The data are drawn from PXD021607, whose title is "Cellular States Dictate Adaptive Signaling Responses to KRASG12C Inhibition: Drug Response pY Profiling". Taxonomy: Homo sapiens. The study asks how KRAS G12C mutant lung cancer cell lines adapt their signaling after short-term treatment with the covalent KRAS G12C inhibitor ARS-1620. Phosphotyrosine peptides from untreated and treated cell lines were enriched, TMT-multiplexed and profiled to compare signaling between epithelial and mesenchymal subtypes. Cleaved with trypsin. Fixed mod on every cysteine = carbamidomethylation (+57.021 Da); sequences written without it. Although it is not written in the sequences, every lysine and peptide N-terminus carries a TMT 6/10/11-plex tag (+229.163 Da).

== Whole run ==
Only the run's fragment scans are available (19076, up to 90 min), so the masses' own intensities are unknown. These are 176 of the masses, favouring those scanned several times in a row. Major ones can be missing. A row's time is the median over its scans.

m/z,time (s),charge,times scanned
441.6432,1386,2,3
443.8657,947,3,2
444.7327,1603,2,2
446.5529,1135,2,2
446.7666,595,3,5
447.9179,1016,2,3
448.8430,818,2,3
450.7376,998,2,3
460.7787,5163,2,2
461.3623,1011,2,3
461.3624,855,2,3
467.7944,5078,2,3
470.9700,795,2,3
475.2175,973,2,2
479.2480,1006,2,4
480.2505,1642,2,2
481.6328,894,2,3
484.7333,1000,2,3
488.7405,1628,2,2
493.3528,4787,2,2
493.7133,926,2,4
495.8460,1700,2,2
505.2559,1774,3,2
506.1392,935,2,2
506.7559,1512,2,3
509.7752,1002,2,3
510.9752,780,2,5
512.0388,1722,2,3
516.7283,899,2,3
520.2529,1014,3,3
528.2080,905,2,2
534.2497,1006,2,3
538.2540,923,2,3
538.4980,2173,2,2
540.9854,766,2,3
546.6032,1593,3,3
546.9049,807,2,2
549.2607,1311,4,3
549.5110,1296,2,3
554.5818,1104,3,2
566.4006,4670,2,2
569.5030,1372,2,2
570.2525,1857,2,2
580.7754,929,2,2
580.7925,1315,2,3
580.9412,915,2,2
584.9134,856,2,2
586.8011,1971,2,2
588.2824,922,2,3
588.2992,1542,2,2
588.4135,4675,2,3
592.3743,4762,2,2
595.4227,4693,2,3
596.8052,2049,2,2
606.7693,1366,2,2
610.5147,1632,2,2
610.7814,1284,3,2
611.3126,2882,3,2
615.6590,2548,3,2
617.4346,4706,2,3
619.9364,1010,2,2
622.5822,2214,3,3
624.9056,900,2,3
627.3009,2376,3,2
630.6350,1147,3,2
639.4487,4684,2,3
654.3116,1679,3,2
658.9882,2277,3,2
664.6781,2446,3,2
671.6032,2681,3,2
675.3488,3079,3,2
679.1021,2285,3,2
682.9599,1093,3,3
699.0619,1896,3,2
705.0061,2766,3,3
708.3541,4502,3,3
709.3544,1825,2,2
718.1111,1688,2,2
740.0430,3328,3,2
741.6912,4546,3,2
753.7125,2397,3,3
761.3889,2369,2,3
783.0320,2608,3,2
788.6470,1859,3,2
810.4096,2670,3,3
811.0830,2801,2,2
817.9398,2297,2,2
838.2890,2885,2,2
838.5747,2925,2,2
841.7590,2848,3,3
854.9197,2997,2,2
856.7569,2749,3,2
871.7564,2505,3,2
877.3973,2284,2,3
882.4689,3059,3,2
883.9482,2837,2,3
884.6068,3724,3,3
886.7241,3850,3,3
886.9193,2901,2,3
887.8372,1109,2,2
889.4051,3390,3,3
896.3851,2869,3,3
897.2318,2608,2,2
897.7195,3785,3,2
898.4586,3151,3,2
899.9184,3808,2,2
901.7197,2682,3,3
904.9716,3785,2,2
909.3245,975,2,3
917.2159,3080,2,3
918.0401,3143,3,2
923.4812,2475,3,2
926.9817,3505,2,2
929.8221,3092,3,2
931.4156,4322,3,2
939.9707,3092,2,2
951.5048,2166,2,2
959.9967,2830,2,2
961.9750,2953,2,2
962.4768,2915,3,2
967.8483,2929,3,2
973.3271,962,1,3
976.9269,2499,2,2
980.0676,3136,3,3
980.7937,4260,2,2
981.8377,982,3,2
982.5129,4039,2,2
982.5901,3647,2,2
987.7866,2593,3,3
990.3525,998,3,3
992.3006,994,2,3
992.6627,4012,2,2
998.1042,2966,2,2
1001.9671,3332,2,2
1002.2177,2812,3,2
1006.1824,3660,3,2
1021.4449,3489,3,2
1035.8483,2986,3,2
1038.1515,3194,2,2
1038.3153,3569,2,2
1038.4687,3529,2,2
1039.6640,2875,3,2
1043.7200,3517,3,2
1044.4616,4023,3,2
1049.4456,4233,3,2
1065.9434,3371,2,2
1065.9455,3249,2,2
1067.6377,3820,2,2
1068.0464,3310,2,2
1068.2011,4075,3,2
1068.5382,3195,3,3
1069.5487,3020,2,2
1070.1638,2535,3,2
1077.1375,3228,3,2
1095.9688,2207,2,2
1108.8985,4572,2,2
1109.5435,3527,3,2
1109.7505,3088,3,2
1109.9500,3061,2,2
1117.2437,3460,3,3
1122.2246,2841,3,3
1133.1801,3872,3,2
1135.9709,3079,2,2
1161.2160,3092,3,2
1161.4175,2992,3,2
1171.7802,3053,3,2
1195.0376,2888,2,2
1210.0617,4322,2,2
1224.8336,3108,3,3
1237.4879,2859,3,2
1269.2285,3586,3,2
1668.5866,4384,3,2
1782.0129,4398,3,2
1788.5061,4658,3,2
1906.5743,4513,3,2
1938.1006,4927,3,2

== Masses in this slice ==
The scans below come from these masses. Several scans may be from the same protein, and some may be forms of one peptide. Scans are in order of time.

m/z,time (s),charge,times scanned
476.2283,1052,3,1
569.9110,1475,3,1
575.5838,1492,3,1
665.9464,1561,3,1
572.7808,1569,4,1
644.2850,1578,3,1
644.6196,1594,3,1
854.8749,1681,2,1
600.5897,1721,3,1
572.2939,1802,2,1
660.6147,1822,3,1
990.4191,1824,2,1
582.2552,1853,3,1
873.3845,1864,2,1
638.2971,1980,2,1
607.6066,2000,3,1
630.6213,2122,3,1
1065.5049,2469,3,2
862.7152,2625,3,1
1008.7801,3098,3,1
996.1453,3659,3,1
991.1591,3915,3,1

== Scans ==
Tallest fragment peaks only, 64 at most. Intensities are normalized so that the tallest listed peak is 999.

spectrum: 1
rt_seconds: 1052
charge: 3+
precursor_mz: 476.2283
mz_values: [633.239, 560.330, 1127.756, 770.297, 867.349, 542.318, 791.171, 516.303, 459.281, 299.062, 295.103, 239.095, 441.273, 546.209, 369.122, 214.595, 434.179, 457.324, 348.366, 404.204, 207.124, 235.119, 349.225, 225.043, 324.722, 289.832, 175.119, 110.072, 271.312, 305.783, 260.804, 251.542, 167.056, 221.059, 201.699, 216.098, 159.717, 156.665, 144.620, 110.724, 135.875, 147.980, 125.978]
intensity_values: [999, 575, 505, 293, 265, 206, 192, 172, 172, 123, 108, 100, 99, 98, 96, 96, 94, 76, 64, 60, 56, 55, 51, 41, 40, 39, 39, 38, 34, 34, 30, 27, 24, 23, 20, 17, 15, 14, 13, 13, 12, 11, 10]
Candidates:
* QTTPHSQY[Phospho]R (99%)
Protein: Pleckstrin homology domain-containing family O member 1 (PLEKHO1, Q53GL0)
Annotated peaks: immonium H (110.072) | y1 (175.119) | internal PH-CO (207.124) | internal SQ (216.098) | internal PH (235.119) | y6++ (434.179) | b2-H2O (441.273) | b2 (459.281) | b3-H2O (542.318) | y3 (546.209) | b3 (560.330) | y4 (633.239) | y5 (770.297) | y6 (867.349)

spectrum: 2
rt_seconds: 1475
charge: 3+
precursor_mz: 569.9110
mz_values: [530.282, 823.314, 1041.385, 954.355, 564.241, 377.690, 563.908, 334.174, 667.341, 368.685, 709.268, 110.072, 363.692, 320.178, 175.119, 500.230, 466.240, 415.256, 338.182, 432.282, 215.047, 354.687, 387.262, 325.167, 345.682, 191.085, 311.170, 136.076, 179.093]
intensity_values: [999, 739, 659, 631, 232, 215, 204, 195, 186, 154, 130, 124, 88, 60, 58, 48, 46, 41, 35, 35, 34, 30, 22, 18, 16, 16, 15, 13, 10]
Candidates:
* NADHSMNY[Phospho]QYR (95%)
Protein: Interleukin enhancer-binding factor 3 (ILF3, Q12906)
Annotated peaks: immonium H (110.072) | immonium Y (136.076) | y1 (175.119) | b4-H2O++ (325.167) | b4++ (334.174) | y2 (338.182) | b5-H2O++ (368.685) | b5++ (377.690) | a2 (387.262) | b2 (415.256) | y3 (466.240) | b7++ (500.230) | b3 (530.282) | parent-H2O+++ (563.908) | parent-NH3+++ (564.241) | b4 (667.341) | y4 (709.268) | y5 (823.314) | y6 (954.355) | y7 (1041.385)

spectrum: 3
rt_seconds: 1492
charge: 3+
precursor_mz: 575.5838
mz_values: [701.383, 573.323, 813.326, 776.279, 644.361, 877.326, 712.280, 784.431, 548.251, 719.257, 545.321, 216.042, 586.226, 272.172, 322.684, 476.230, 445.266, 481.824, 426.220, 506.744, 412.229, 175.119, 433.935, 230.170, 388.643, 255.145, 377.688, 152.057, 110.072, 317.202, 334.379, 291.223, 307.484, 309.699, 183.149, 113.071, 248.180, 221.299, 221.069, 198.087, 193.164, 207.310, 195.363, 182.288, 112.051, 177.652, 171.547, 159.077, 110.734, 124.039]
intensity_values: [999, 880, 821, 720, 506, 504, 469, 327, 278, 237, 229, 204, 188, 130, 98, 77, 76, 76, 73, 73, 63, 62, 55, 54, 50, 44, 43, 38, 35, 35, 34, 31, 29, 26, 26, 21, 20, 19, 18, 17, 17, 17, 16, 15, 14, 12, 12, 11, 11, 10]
Candidates:
* GASQAGM[Oxidation]TGY[Phospho]GM[Oxidation]PR (99%)
Protein: Transgelin-2 (TAGLN2, P37802) (or a close relative)
Annotated peaks: internal AS (159.077) | y1 (175.119) | immonium Y(ph) (216.042) | cleaved tag (230.170) | y2-NH3 (255.145) | y2 (272.172) | y6++ (388.643) | y4-CH4SO (412.229) | b3 (445.266) | y4 (476.230) | a4 (545.321) | b4 (573.323) | b5 (644.361) | b6 (701.383) | y6-CH4SO (712.280) | y5 (719.257) | y6 (776.279) | y7-CH4SO (813.326) | y7 (877.326)

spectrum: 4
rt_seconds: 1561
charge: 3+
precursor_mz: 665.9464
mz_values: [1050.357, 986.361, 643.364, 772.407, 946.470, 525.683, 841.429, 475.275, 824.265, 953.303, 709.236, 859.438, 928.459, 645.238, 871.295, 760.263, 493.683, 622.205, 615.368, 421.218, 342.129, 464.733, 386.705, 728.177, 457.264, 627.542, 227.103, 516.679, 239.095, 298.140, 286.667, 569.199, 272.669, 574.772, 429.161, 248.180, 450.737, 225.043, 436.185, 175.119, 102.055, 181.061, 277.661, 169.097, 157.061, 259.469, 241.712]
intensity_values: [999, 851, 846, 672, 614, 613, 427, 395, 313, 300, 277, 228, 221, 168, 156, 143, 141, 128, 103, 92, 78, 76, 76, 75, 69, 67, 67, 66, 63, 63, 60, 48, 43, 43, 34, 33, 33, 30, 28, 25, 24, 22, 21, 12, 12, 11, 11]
Candidates:
* ASSPAESSPEDSGY[Phospho]M[Oxidation]R (99%)
Protein: Insulin receptor substrate 2 (IRS2, Q9Y4H2)
Annotated peaks: immonium E (102.055) | internal PA (169.097) | y1 (175.119) | internal PE (227.103) | internal PAE (298.140) | internal PED (342.129) | internal SPED (429.161) | b3-H2O (457.264) | b3 (475.275) | y8-CH4SO++ (493.683) | y8-H2O++ (516.679) | y8++ (525.683) | y9++ (569.199) | a5 (615.368) | y4 (622.205) | b5 (643.364) | y5-CH4SO (645.238) | y5 (709.236) | y6-CH4SO (760.263) | b6 (772.407) | y6 (824.265) | b7-H2O (841.429) | b7 (859.438) | b8-H2O (928.459) | b8 (946.470) | y7 (953.303) | y8-CH4SO (986.361) | y8 (1050.357)

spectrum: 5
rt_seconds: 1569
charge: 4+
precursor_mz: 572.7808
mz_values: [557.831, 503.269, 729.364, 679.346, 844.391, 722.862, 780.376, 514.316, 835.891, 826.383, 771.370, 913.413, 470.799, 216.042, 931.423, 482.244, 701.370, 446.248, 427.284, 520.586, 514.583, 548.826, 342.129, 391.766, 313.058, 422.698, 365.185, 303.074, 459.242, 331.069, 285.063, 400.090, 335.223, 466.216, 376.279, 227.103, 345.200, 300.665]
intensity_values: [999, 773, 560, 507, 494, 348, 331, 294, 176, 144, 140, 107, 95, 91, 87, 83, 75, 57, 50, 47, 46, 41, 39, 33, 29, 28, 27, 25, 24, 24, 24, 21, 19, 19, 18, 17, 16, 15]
Candidates:
* DTGPEDSY[Phospho]SSSAIHRK (95%)
* DTGPEDSYS[Phospho]SSAIHRK (5%)
Protein: FERM domain-containing protein 6 (FRMD6, Q96NE9)
Annotated peaks (top candidate): immonium Y(ph) (216.042) | internal PE (227.103) | internal SY[Phospho]-CO (303.074) | internal SY[Phospho]-H2O (313.058) | internal SY[Phospho] (331.069) | y3++ (335.223) | internal PED (342.129) | b1 (345.200) | y1 (376.279) | y4++ (391.766) | y5++ (427.284) | b2 (446.248) | y6++ (470.799) | y10+++ (482.244) | b3 (503.269) | y7++ (514.316) | y11+++ (520.586) | y8-H2O++ (548.826) | y8++ (557.831) | y9++ (679.346) | a5 (701.370) | y10++ (722.862) | b5 (729.364) | y11-H2O++ (771.370) | y11++ (780.376) | b6-H2O (826.383) | y12-H2O++ (835.891) | b6 (844.391) | b7-H2O (913.413) | b7 (931.423)

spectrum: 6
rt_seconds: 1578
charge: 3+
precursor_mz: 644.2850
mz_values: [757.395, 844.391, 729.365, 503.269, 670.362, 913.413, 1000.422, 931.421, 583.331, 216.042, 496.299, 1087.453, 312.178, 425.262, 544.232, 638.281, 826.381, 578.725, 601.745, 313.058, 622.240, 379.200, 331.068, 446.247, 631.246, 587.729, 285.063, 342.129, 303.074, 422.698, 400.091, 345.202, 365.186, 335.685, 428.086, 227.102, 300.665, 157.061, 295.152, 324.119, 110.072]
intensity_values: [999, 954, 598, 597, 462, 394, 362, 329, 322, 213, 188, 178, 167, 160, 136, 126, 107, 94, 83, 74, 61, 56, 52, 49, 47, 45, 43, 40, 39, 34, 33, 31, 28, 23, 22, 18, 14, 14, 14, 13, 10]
Compared with scan 5, the neutral mass is about 357.26 Da lighter. Recurring here: scan 5's b2, b3, b5, b6 and b7. Moved by the same mass, divided by the ion's charge: scan 5's y7++ to 335.685 (y6++ here), y8++ to 379.200 (y7++ here), y10++ to 544.232 (y9++ here), y11++ to 601.745 (y10++ here).
Candidates:
* DTGPEDSY[Phospho]SSSAIHR (99%)
Protein: FERM domain-containing protein 6 (FRMD6, Q96NE9)
Annotated peaks: immonium H (110.072) | immonium Y(ph) (216.042) | internal PE (227.102) | y2-NH3 (295.152) | internal SY[Phospho]-CO (303.074) | y2 (312.178) | internal SY[Phospho]-H2O (313.058) | internal PED-H2O (324.119) | internal SY[Phospho] (331.068) | y6++ (335.685) | internal PED (342.129) | y7++ (379.200) | y3 (425.262) | b2 (446.247) | y4 (496.299) | b3 (503.269) | y9++ (544.232) | y5 (583.331) | y10++ (601.745) | parent-H2O+++ (638.281) | y6 (670.362) | b5 (729.365) | y7 (757.395) | b6-H2O (826.381) | b6 (844.391) | b7-H2O (913.413) | b7 (931.421) | y8 (1000.422) | y9 (1087.453)

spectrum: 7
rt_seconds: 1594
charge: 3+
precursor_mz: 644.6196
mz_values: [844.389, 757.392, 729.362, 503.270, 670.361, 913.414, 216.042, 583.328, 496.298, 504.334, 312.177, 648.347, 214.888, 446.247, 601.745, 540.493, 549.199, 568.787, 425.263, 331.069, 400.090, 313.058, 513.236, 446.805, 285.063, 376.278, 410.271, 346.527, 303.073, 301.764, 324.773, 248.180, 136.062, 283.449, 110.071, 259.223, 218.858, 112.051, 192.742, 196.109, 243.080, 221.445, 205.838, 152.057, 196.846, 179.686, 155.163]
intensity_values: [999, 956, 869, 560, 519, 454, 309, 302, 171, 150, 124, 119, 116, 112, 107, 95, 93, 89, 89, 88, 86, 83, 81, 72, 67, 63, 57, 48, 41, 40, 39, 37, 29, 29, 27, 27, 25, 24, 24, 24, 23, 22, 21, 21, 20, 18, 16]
Candidates:
* DTGPEDSY[Phospho]SSSAIHR with an M+1 precursor (65%)
* DTGPEDS[Phospho]YSSSAIHR with an M+1 precursor (30%)
Protein: FERM domain-containing protein 6 (FRMD6, Q96NE9)
Annotated peaks (top candidate): immonium H (110.071) | immonium Y(ph) (216.042) | internal SY[Phospho]-CO (303.073) | y2 (312.177) | internal SY[Phospho]-H2O (313.058) | internal SY[Phospho] (331.069) | y3 (425.263) | b2 (446.247) | y4 (496.298) | b3 (503.270) | y5 (583.328) | y10++ (601.745) | y6 (670.361) | b5 (729.362) | y7 (757.392) | b6 (844.389) | b7-H2O (913.414)

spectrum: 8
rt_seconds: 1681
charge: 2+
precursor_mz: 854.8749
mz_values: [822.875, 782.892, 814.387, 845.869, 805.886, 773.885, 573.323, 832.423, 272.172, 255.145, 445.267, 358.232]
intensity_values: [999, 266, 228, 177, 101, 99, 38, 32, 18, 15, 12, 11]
Relative to scan 3, this peptide measures about 15.99 Da lighter. Shared peaks include scan 3's b3, b4 and y2.
Candidates:
* GASQAGMTGY[Phospho]GM[Oxidation]PR (75%)
* GASQAGMT[Phospho]GYGM[Oxidation]PR (10%)
Protein: Transgelin-2 (TAGLN2, P37802) (or a close relative)
Annotated peaks (top candidate): y2-NH3 (255.145) | y2 (272.172) | b2 (358.232) | b3 (445.267) | b4 (573.323) | parent-H3PO4++ (805.886) | parent-CH4SO++ (822.875) | b7 (832.423) | parent-H2O++ (845.869)

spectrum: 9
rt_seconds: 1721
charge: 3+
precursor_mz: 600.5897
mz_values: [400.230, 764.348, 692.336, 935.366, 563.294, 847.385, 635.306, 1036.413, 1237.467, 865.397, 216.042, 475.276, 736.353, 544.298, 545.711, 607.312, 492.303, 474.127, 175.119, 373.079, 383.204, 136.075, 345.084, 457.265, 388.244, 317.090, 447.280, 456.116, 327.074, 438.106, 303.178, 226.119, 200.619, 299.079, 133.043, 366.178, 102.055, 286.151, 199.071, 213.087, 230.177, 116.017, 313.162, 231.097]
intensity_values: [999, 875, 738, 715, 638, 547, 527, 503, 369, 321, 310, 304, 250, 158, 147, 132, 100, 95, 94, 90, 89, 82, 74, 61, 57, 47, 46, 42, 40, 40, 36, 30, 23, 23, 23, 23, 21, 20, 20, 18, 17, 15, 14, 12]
Candidates:
* ASSCETY[Phospho]EYPQR (99%)
Protein: GRB2-associated-binding protein 2 (GAB2, Q9UQC2)
Annotated peaks: immonium E (102.055) | immonium C(cam) (133.043) | immonium Y (136.075) | y1 (175.119) | y3++ (200.619) | internal ET-H2O (213.087) | immonium Y(ph) (216.042) | internal PQ (226.119) | internal ET (231.097) | y2-NH3 (286.151) | y2 (303.178) | internal TY[Phospho]-CO (317.090) | internal TY[Phospho]-H2O (327.074) | internal TY[Phospho] (345.084) | internal Y[Phospho]E (373.079) | y3-NH3 (383.204) | b2 (388.244) | y3 (400.230) | a3 (447.280) | internal ETY[Phospho]-H2O (456.116) | b3-H2O (457.265) | internal ETY[Phospho] (474.127) | b3 (475.276) | y4 (563.294) | b4 (635.306) | y5 (692.336) | a5 (736.353) | b5 (764.348) | b6-H2O (847.385) | b6 (865.397) | y6 (935.366) | y7 (1036.413) | b8 (1237.467)

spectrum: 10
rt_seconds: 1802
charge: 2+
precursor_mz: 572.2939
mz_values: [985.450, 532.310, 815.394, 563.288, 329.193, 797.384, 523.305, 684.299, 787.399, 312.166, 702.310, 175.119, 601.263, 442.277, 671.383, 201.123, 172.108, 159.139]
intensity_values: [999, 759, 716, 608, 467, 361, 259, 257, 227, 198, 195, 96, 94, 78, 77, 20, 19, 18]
Candidates:
* Y[Phospho]QTLPGR (99%)
Protein: Pleckstrin homology domain-containing family A member 7 (PLEKHA7, Q6IQ23)
Annotated peaks: y1 (175.119) | y3-NH3 (312.166) | y3 (329.193) | y4 (442.277) | parent-H3PO4++ (523.305) | parent-H2O++ (563.288) | b2 (601.263) | y6 (671.383) | b3-H2O (684.299) | b3 (702.310) | a4 (787.399) | b4-H2O (797.384) | b4 (815.394)

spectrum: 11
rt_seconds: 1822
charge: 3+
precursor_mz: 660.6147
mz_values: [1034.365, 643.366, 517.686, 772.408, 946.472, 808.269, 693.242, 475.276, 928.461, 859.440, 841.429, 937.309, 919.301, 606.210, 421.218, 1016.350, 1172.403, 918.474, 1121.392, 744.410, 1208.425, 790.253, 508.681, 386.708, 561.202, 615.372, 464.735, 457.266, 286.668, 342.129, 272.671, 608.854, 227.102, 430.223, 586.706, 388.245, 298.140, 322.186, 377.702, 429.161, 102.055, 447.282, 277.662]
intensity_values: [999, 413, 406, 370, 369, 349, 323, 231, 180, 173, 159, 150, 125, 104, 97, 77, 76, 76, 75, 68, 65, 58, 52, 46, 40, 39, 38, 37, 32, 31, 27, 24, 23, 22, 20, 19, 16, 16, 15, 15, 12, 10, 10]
Against scan 4, this peptide measures about 16.00 Da lighter. Shared peaks include that scan's b3, b5, b6, b7 and b8. Moved by the same mass: scan 4's y4 to 606.210, y5 to 693.242, y6 to 808.269, y7 to 937.309, y8 to 1034.365.
Candidates:
* ASSPAESSPEDSGY[Phospho]MR (99%)
Protein: Insulin receptor substrate 2 (IRS2, Q9Y4H2)
Annotated peaks: immonium E (102.055) | internal PE (227.102) | internal PAE (298.140) | internal PED (342.129) | b2 (388.245) | internal SPED (429.161) | a3 (447.282) | b3-H2O (457.266) | b3 (475.276) | y8-H2O++ (508.681) | y8++ (517.686) | y9++ (561.202) | y4 (606.210) | b5 (643.366) | y5 (693.242) | a6 (744.410) | b6 (772.408) | y6-H2O (790.253) | y6 (808.269) | b7-H2O (841.429) | b7 (859.440) | a8 (918.474) | y7-H2O (919.301) | b8-H2O (928.461) | y7 (937.309) | b8 (946.472) | y8-H2O (1016.350) | y8 (1034.365) | y9 (1121.392) | y10 (1208.425)

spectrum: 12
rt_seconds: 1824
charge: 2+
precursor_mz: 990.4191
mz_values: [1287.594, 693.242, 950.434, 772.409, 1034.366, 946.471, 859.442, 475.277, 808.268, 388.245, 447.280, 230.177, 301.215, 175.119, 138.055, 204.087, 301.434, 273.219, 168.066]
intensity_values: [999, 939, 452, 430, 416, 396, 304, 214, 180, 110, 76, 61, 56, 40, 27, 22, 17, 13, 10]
Same neutral mass as scan 11, at another charge and at about the same time. Shared peaks include that scan's b2, b3, b6, b7, b8, y5, y6 and y8.
Candidates:
* ASSPAESSPEDSGY[Phospho]MR (99%)
Protein: Insulin receptor substrate 2 (IRS2, Q9Y4H2)
Annotated peaks: y1 (175.119) | b2 (388.245) | a3 (447.280) | b3 (475.277) | y5 (693.242) | b6 (772.409) | y6 (808.268) | b7 (859.442) | b8 (946.471) | y8 (1034.366) | b11 (1287.594)

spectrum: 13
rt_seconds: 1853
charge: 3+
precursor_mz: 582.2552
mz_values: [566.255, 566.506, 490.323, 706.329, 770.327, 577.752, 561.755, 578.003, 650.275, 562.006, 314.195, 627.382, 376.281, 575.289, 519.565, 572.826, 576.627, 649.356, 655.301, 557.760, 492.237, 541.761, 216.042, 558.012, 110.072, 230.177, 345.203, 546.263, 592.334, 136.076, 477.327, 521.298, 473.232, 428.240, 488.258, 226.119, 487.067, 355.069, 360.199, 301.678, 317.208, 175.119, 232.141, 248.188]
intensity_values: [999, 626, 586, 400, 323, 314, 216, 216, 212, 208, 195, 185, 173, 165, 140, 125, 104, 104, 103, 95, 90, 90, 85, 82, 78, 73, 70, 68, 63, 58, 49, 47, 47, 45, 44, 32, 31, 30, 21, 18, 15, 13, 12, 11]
Candidates:
* QYAGY[Phospho]DYSQQGR (55%)
* QYAGYDY[Phospho]SQQGR (35%)
Protein: Protein YIPF5 (YIPF5, Q969M3)
Annotated peaks (top candidate): immonium Y (136.076) | y1 (175.119) | immonium Y(ph) (216.042) | y2 (232.141) | y3 (360.199) | y4 (488.258) | b2 (521.298) | y5 (575.289) | b3 (592.334) | b4 (649.356)

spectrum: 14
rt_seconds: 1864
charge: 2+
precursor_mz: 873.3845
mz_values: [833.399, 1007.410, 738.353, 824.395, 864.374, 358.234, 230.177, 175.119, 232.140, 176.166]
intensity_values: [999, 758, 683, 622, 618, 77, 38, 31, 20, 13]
Candidates:
* QY[Phospho]AGYDYSQQGR with an M+1 precursor (75%)
* QYAGY[Phospho]DYSQQGR with an M+1 precursor (15%)
Protein: Protein YIPF5 (YIPF5, Q969M3)
Annotated peaks (top candidate): y1 (175.119) | y2 (232.140) | y6 (738.353) | parent-NH3++ (864.374) | b6 (1007.410)

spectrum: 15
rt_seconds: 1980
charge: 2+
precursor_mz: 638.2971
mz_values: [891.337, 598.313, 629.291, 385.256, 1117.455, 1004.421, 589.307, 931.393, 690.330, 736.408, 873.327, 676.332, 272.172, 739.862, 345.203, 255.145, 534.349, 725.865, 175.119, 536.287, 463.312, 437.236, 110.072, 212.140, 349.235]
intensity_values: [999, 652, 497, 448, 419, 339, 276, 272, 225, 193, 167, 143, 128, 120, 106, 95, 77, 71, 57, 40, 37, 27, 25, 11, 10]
Candidates:
* DSTY[Phospho]DLPR (95%)
Protein: GRB2-associated-binding protein 2 (GAB2, Q9UQC2)
Annotated peaks: y1 (175.119) | y2-NH3 (255.145) | y2 (272.172) | y3 (385.256) | parent-H3PO4++ (589.307) | parent-H2O++ (629.291) | b5-H2O (873.327) | b5 (891.337) | y7 (931.393) | b6 (1004.421)

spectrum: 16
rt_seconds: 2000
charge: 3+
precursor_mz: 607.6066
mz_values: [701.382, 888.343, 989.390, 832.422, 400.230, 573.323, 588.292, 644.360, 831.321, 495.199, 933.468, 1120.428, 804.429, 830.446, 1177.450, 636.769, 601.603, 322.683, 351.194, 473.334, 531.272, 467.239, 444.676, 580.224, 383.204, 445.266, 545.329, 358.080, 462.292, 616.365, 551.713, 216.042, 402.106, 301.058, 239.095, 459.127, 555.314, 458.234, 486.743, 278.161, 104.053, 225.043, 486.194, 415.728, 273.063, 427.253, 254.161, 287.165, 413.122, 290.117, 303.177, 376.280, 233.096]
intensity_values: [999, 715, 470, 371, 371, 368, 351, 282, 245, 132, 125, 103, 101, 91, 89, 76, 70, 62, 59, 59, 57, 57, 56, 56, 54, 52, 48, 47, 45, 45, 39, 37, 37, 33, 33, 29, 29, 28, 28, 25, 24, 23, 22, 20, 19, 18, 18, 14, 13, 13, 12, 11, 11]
Compared with scan 3, this peptide measures about 96.07 Da heavier. Recurring here: that scan's b3, b4, b5 and b6.
Candidates:
* GASQAGMTGY[Phospho]GMPRQ (99%)
Protein: Transgelin-2 (TAGLN2, P37802) (or a close relative)
Annotated peaks: immonium M (104.053) | immonium Y(ph) (216.042) | internal MT (233.096) | internal PR (254.161) | internal GY[Phospho]-CO (273.063) | internal GMT (290.117) | internal GY[Phospho] (301.058) | y2 (303.177) | internal GY[Phospho]G (358.080) | y3-NH3 (383.204) | y3 (400.230) | internal TGY[Phospho] (402.106) | b3-H2O (427.253) | y7++ (444.676) | b3 (445.266) | internal TGY[Phospho]G (459.127) | y8-H2O++ (486.194) | y8++ (495.199) | y4 (531.272) | y9-H2O++ (551.713) | b4-H2O (555.314) | b4 (573.323) | y10-H2O++ (580.224) | y5 (588.292) | parent-H2O+++ (601.603) | a5 (616.365) | b5 (644.360) | b6 (701.382) | a7 (804.429) | y6 (831.321) | b7 (832.422) | y7 (888.343) | b8 (933.468) | y8 (989.390) | y9 (1120.428) | y10 (1177.450)

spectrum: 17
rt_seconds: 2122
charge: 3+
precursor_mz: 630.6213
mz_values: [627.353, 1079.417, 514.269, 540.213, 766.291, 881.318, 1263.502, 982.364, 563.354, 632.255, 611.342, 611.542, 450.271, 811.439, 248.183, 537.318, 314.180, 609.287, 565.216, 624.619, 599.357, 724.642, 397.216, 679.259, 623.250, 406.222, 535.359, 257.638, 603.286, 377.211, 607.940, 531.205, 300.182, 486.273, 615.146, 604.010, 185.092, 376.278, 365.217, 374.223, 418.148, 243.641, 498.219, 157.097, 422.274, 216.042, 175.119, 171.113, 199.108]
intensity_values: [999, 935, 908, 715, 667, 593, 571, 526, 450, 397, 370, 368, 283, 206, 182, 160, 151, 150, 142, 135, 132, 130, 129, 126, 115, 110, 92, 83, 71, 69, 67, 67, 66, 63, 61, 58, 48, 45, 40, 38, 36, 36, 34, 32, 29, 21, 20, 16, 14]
Candidates:
* M[Oxidation]HLPSPTDSNFY[Phospho]R (99%)
Protein: Epidermal growth factor receptor (EGFR, P00533)
Annotated peaks: internal PS-CO (157.097) | internal PT-CO (171.113) | y1 (175.119) | internal PS (185.092) | internal PT (199.108) | immonium Y(ph) (216.042) | b2++ (257.638) | b3++ (314.180) | b5-H2O++ (397.216) | b5++ (406.222) | y2 (418.148) | a2 (486.273) | internal PSPTD (498.219) | b2 (514.269) | y8-H2O++ (531.205) | y8++ (540.213) | b3-CH4SO (563.354) | y3 (565.216) | a3 (599.357) | parent-CH4SO+++ (609.287) | y10-H2O++ (623.250) | parent-H2O+++ (624.619) | b3 (627.353) | y10++ (632.255) | y4 (679.259) | y5 (766.291) | b5 (811.439) | y6 (881.318) | y7 (982.364) | y8 (1079.417) | y10 (1263.502)

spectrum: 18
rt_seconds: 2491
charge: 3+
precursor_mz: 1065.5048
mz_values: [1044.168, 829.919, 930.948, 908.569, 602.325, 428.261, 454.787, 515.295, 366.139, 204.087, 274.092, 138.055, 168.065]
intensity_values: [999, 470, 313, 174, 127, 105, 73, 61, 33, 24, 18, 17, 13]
Candidates:
* SYKAPYTCGGDSDQY[Phospho]VLM[Oxidation]SSPVGR with an M+2 precursor (85%)
* anything else (15%)
Protein: Insulin receptor substrate 2 (IRS2, Q9Y4H2)
Annotated peaks: y4 (428.261) | b4++ (454.787) | y5 (515.295) | y6 (602.325) | b11++ (829.919) | b4 (908.569) | b13++ (930.948)

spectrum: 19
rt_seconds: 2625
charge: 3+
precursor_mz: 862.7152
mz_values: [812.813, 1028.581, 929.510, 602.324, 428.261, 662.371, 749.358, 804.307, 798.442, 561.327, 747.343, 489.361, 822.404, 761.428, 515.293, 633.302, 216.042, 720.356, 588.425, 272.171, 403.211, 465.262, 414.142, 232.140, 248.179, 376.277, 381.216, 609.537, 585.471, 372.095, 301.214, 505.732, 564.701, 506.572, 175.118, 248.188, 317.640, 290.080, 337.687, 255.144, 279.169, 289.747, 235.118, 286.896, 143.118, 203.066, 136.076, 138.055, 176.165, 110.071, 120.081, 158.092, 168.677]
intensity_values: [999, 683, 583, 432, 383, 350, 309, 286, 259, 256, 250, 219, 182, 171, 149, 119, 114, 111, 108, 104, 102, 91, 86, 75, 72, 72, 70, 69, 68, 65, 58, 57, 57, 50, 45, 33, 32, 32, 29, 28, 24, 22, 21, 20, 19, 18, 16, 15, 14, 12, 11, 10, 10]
Candidates:
* APYTCGGDSDQY[Phospho]VLM[Oxidation]SSPVGR with an M+1 precursor (85%)
* anything else (15%)
Protein: Insulin receptor substrate 2 (IRS2, Q9Y4H2)
Annotated peaks: immonium Y (136.076) | y1-NH3 (158.092) | y1 (175.118) | immonium Y(ph) (216.042) | y2 (232.140) | y4 (428.261) | y5 (515.293) | b3 (561.327) | y6 (602.324) | b4 (662.371) | y7 (749.358) | y8-CH4SO (798.442) | b5 (822.404)

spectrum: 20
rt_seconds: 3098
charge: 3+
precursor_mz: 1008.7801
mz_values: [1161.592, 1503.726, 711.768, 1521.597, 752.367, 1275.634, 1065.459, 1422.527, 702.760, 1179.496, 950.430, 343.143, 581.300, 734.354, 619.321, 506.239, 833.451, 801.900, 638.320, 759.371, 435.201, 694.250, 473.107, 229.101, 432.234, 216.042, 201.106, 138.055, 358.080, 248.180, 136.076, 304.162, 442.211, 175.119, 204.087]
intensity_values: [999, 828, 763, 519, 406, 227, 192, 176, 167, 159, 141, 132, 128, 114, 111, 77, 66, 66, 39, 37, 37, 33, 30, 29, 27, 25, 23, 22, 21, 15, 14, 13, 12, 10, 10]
Candidates:
* SDSTNSEDNY[Phospho]VPMNPGSSTLLAMER (99%)
Protein: GRB2-associated-binding protein 2 (GAB2, Q9UQC2)
Annotated peaks: immonium Y (136.076) | y1 (175.119) | internal PM-CO (201.106) | immonium Y(ph) (216.042) | internal PM (229.101) | y2 (304.162) | internal PMN (343.143) | internal NY[Phospho] (358.080) | y3 (435.201) | internal VPMN (442.211) | internal DNY[Phospho] (473.107) | y4 (506.239) | y11++ (581.300) | y5 (619.321) | y12++ (638.320) | b5 (734.354) | y14++ (752.367) | y15++ (801.900) | y7 (833.451) | b7 (950.430) | b8 (1065.459) | y11 (1161.592) | b9 (1179.496) | y12 (1275.634) | b10 (1422.527) | y14 (1503.726) | b11 (1521.597)

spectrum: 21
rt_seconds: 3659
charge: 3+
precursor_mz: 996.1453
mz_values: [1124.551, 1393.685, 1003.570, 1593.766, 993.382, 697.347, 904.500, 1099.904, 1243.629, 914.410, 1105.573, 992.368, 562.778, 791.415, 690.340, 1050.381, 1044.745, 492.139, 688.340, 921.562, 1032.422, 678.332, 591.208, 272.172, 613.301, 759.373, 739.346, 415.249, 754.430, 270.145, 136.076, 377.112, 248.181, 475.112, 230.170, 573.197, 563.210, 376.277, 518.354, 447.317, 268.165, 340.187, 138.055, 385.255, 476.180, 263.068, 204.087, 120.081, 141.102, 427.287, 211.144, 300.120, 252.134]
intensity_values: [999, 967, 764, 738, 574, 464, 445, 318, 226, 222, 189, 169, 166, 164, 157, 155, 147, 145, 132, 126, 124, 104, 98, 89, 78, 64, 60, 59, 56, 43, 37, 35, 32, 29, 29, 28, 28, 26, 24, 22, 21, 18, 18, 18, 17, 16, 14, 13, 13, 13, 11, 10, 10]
Candidates:
* EFGDLLVDNM[Oxidation]DVPATPLSAY[Phospho]QIPR (90%)
Protein: GRB2-associated-binding protein 2 (GAB2, Q9UQC2)
Annotated peaks: immonium F (120.081) | immonium Y (136.076) | internal PL (211.144) | cleaved tag (230.170) | internal PAT-H2O (252.134) | internal M[Oxidation]D (263.068) | internal VPA (268.165) | internal PAT (270.145) | y2 (272.172) | internal DNM[Oxidation] (377.112) | y3 (385.255) | internal VDNM[Oxidation] (476.180) | internal DNM[Oxidation]D (492.139) | y9++ (562.778) | y10++ (613.301) | b4 (678.332) | y12-H2O++ (688.340) | y12++ (697.347) | b5 (791.415) | b6 (904.500) | y7 (914.410) | b7 (1003.570) | y9 (1124.551) | y12 (1393.685) | b12 (1593.766)

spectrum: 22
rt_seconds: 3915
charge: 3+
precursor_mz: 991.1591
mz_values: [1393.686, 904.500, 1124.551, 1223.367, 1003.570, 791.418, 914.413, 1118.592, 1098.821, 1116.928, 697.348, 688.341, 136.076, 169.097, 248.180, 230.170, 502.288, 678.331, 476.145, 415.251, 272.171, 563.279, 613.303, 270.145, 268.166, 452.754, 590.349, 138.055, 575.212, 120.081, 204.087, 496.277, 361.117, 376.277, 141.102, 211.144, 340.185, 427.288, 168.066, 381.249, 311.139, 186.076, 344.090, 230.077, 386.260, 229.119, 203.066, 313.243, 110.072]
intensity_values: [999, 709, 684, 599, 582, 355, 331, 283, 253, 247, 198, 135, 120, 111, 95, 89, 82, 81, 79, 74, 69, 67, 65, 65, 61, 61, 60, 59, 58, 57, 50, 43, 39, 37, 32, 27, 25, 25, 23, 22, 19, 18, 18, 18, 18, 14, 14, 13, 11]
Candidates:
* EFGDLLVDNMDVPATPLSAY[Phospho]QIPR with an M+1 precursor (90%)
Protein: GRB2-associated-binding protein 2 (GAB2, Q9UQC2)
Annotated peaks: immonium F (120.081) | immonium Y (136.076) | internal PA-CO (141.102) | internal PA (169.097) | internal PL (211.144) | internal DL (229.119) | internal DN (230.077) | cleaved tag (230.170) | internal VPA (268.166) | internal PAT (270.145) | y2 (272.171) | internal DNM (361.117) | internal DNMD (476.145) | y10++ (613.303) | b4 (678.331) | y12-H2O++ (688.341) | y12++ (697.348) | b5 (791.418) | b6 (904.500) | y7 (914.413) | b7 (1003.570) | b8 (1118.592) | y9 (1124.551) | y12 (1393.686)

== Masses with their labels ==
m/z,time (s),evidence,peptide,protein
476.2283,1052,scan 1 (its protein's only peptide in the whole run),QTTPHSQY[Phospho]R,PLEKHO1 (rests on one peptide)
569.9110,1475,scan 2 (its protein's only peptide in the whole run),NADHSMNY[Phospho]QYR,ILF3 (rests on one peptide)
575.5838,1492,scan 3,GASQAGM[Oxidation]TGY[Phospho]GM[Oxidation]PR,TAGLN2 (or a close relative)
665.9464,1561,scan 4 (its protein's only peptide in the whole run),ASSPAESSPEDSGY[Phospho]M[Oxidation]R,IRS2 (rests on one peptide)
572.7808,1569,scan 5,DTGPEDSY[Phospho]SSSAIHRK (site uncertain),FRMD6
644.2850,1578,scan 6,DTGPEDSY[Phospho]SSSAIHR,FRMD6
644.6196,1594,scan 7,DTGPEDSY[Phospho]SSSAIHR with an M+1 precursor (site uncertain),FRMD6
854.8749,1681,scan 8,GASQAGMTGY[Phospho]GM[Oxidation]PR (site uncertain),TAGLN2 (or a close relative)
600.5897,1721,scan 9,ASSCETY[Phospho]EYPQR,GAB2
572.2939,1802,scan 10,Y[Phospho]QTLPGR,PLEKHA7
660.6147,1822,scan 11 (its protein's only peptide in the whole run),ASSPAESSPEDSGY[Phospho]MR,IRS2 (rests on one peptide)
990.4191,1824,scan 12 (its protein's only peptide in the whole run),ASSPAESSPEDSGY[Phospho]MR,IRS2 (rests on one peptide)
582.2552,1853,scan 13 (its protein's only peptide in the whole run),QYAGY[Phospho]DYSQQGR (site uncertain),YIPF5 (rests on one peptide)
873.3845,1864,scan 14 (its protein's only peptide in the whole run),QY[Phospho]AGYDYSQQGR with an M+1 precursor (site uncertain),YIPF5 (rests on one peptide)
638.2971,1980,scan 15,DSTY[Phospho]DLPR,GAB2
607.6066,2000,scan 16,GASQAGMTGY[Phospho]GMPRQ,TAGLN2 (or a close relative)
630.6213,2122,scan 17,M[Oxidation]HLPSPTDSNFY[Phospho]R,EGFR
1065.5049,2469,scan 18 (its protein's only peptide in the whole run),SYKAPYTCGGDSDQY[Phospho]VLM[Oxidation]SSPVGR with an M+2 precursor,IRS2 (rests on one peptide)
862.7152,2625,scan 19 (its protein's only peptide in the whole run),APYTCGGDSDQY[Phospho]VLM[Oxidation]SSPVGR with an M+1 precursor,IRS2 (rests on one peptide)
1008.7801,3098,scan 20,SDSTNSEDNY[Phospho]VPMNPGSSTLLAMER,GAB2
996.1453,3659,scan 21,EFGDLLVDNM[Oxidation]DVPATPLSAY[Phospho]QIPR,GAB2
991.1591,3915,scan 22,EFGDLLVDNMDVPATPLSAY[Phospho]QIPR with an M+1 precursor,GAB2

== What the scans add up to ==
- Scans 3, 8 and 16: 2 peptides of Transgelin-2 (TAGLN2, P37802). These scans cover residues 183-197 of its 199 residues. Each could also come from a close relative.
- Scans 4, 11, 12, 18 and 19: 3 peptides of Insulin receptor substrate 2 (IRS2, Q9Y4H2). These scans cover residues 729-744 and 809-832 of its 1338 residues.
- Scans 5, 6 and 7: 2 peptides of FERM domain-containing protein 6 (FRMD6, Q96NE9). These scans cover residues 405-420 of its 622 residues.
- Scans 9, 15, 20, 21 and 22: 4 peptides of GRB2-associated-binding protein 2 (GAB2, Q9UQC2). These scans cover residues 263-270, 305-328, 403-414 and 443-467 of its 676 residues.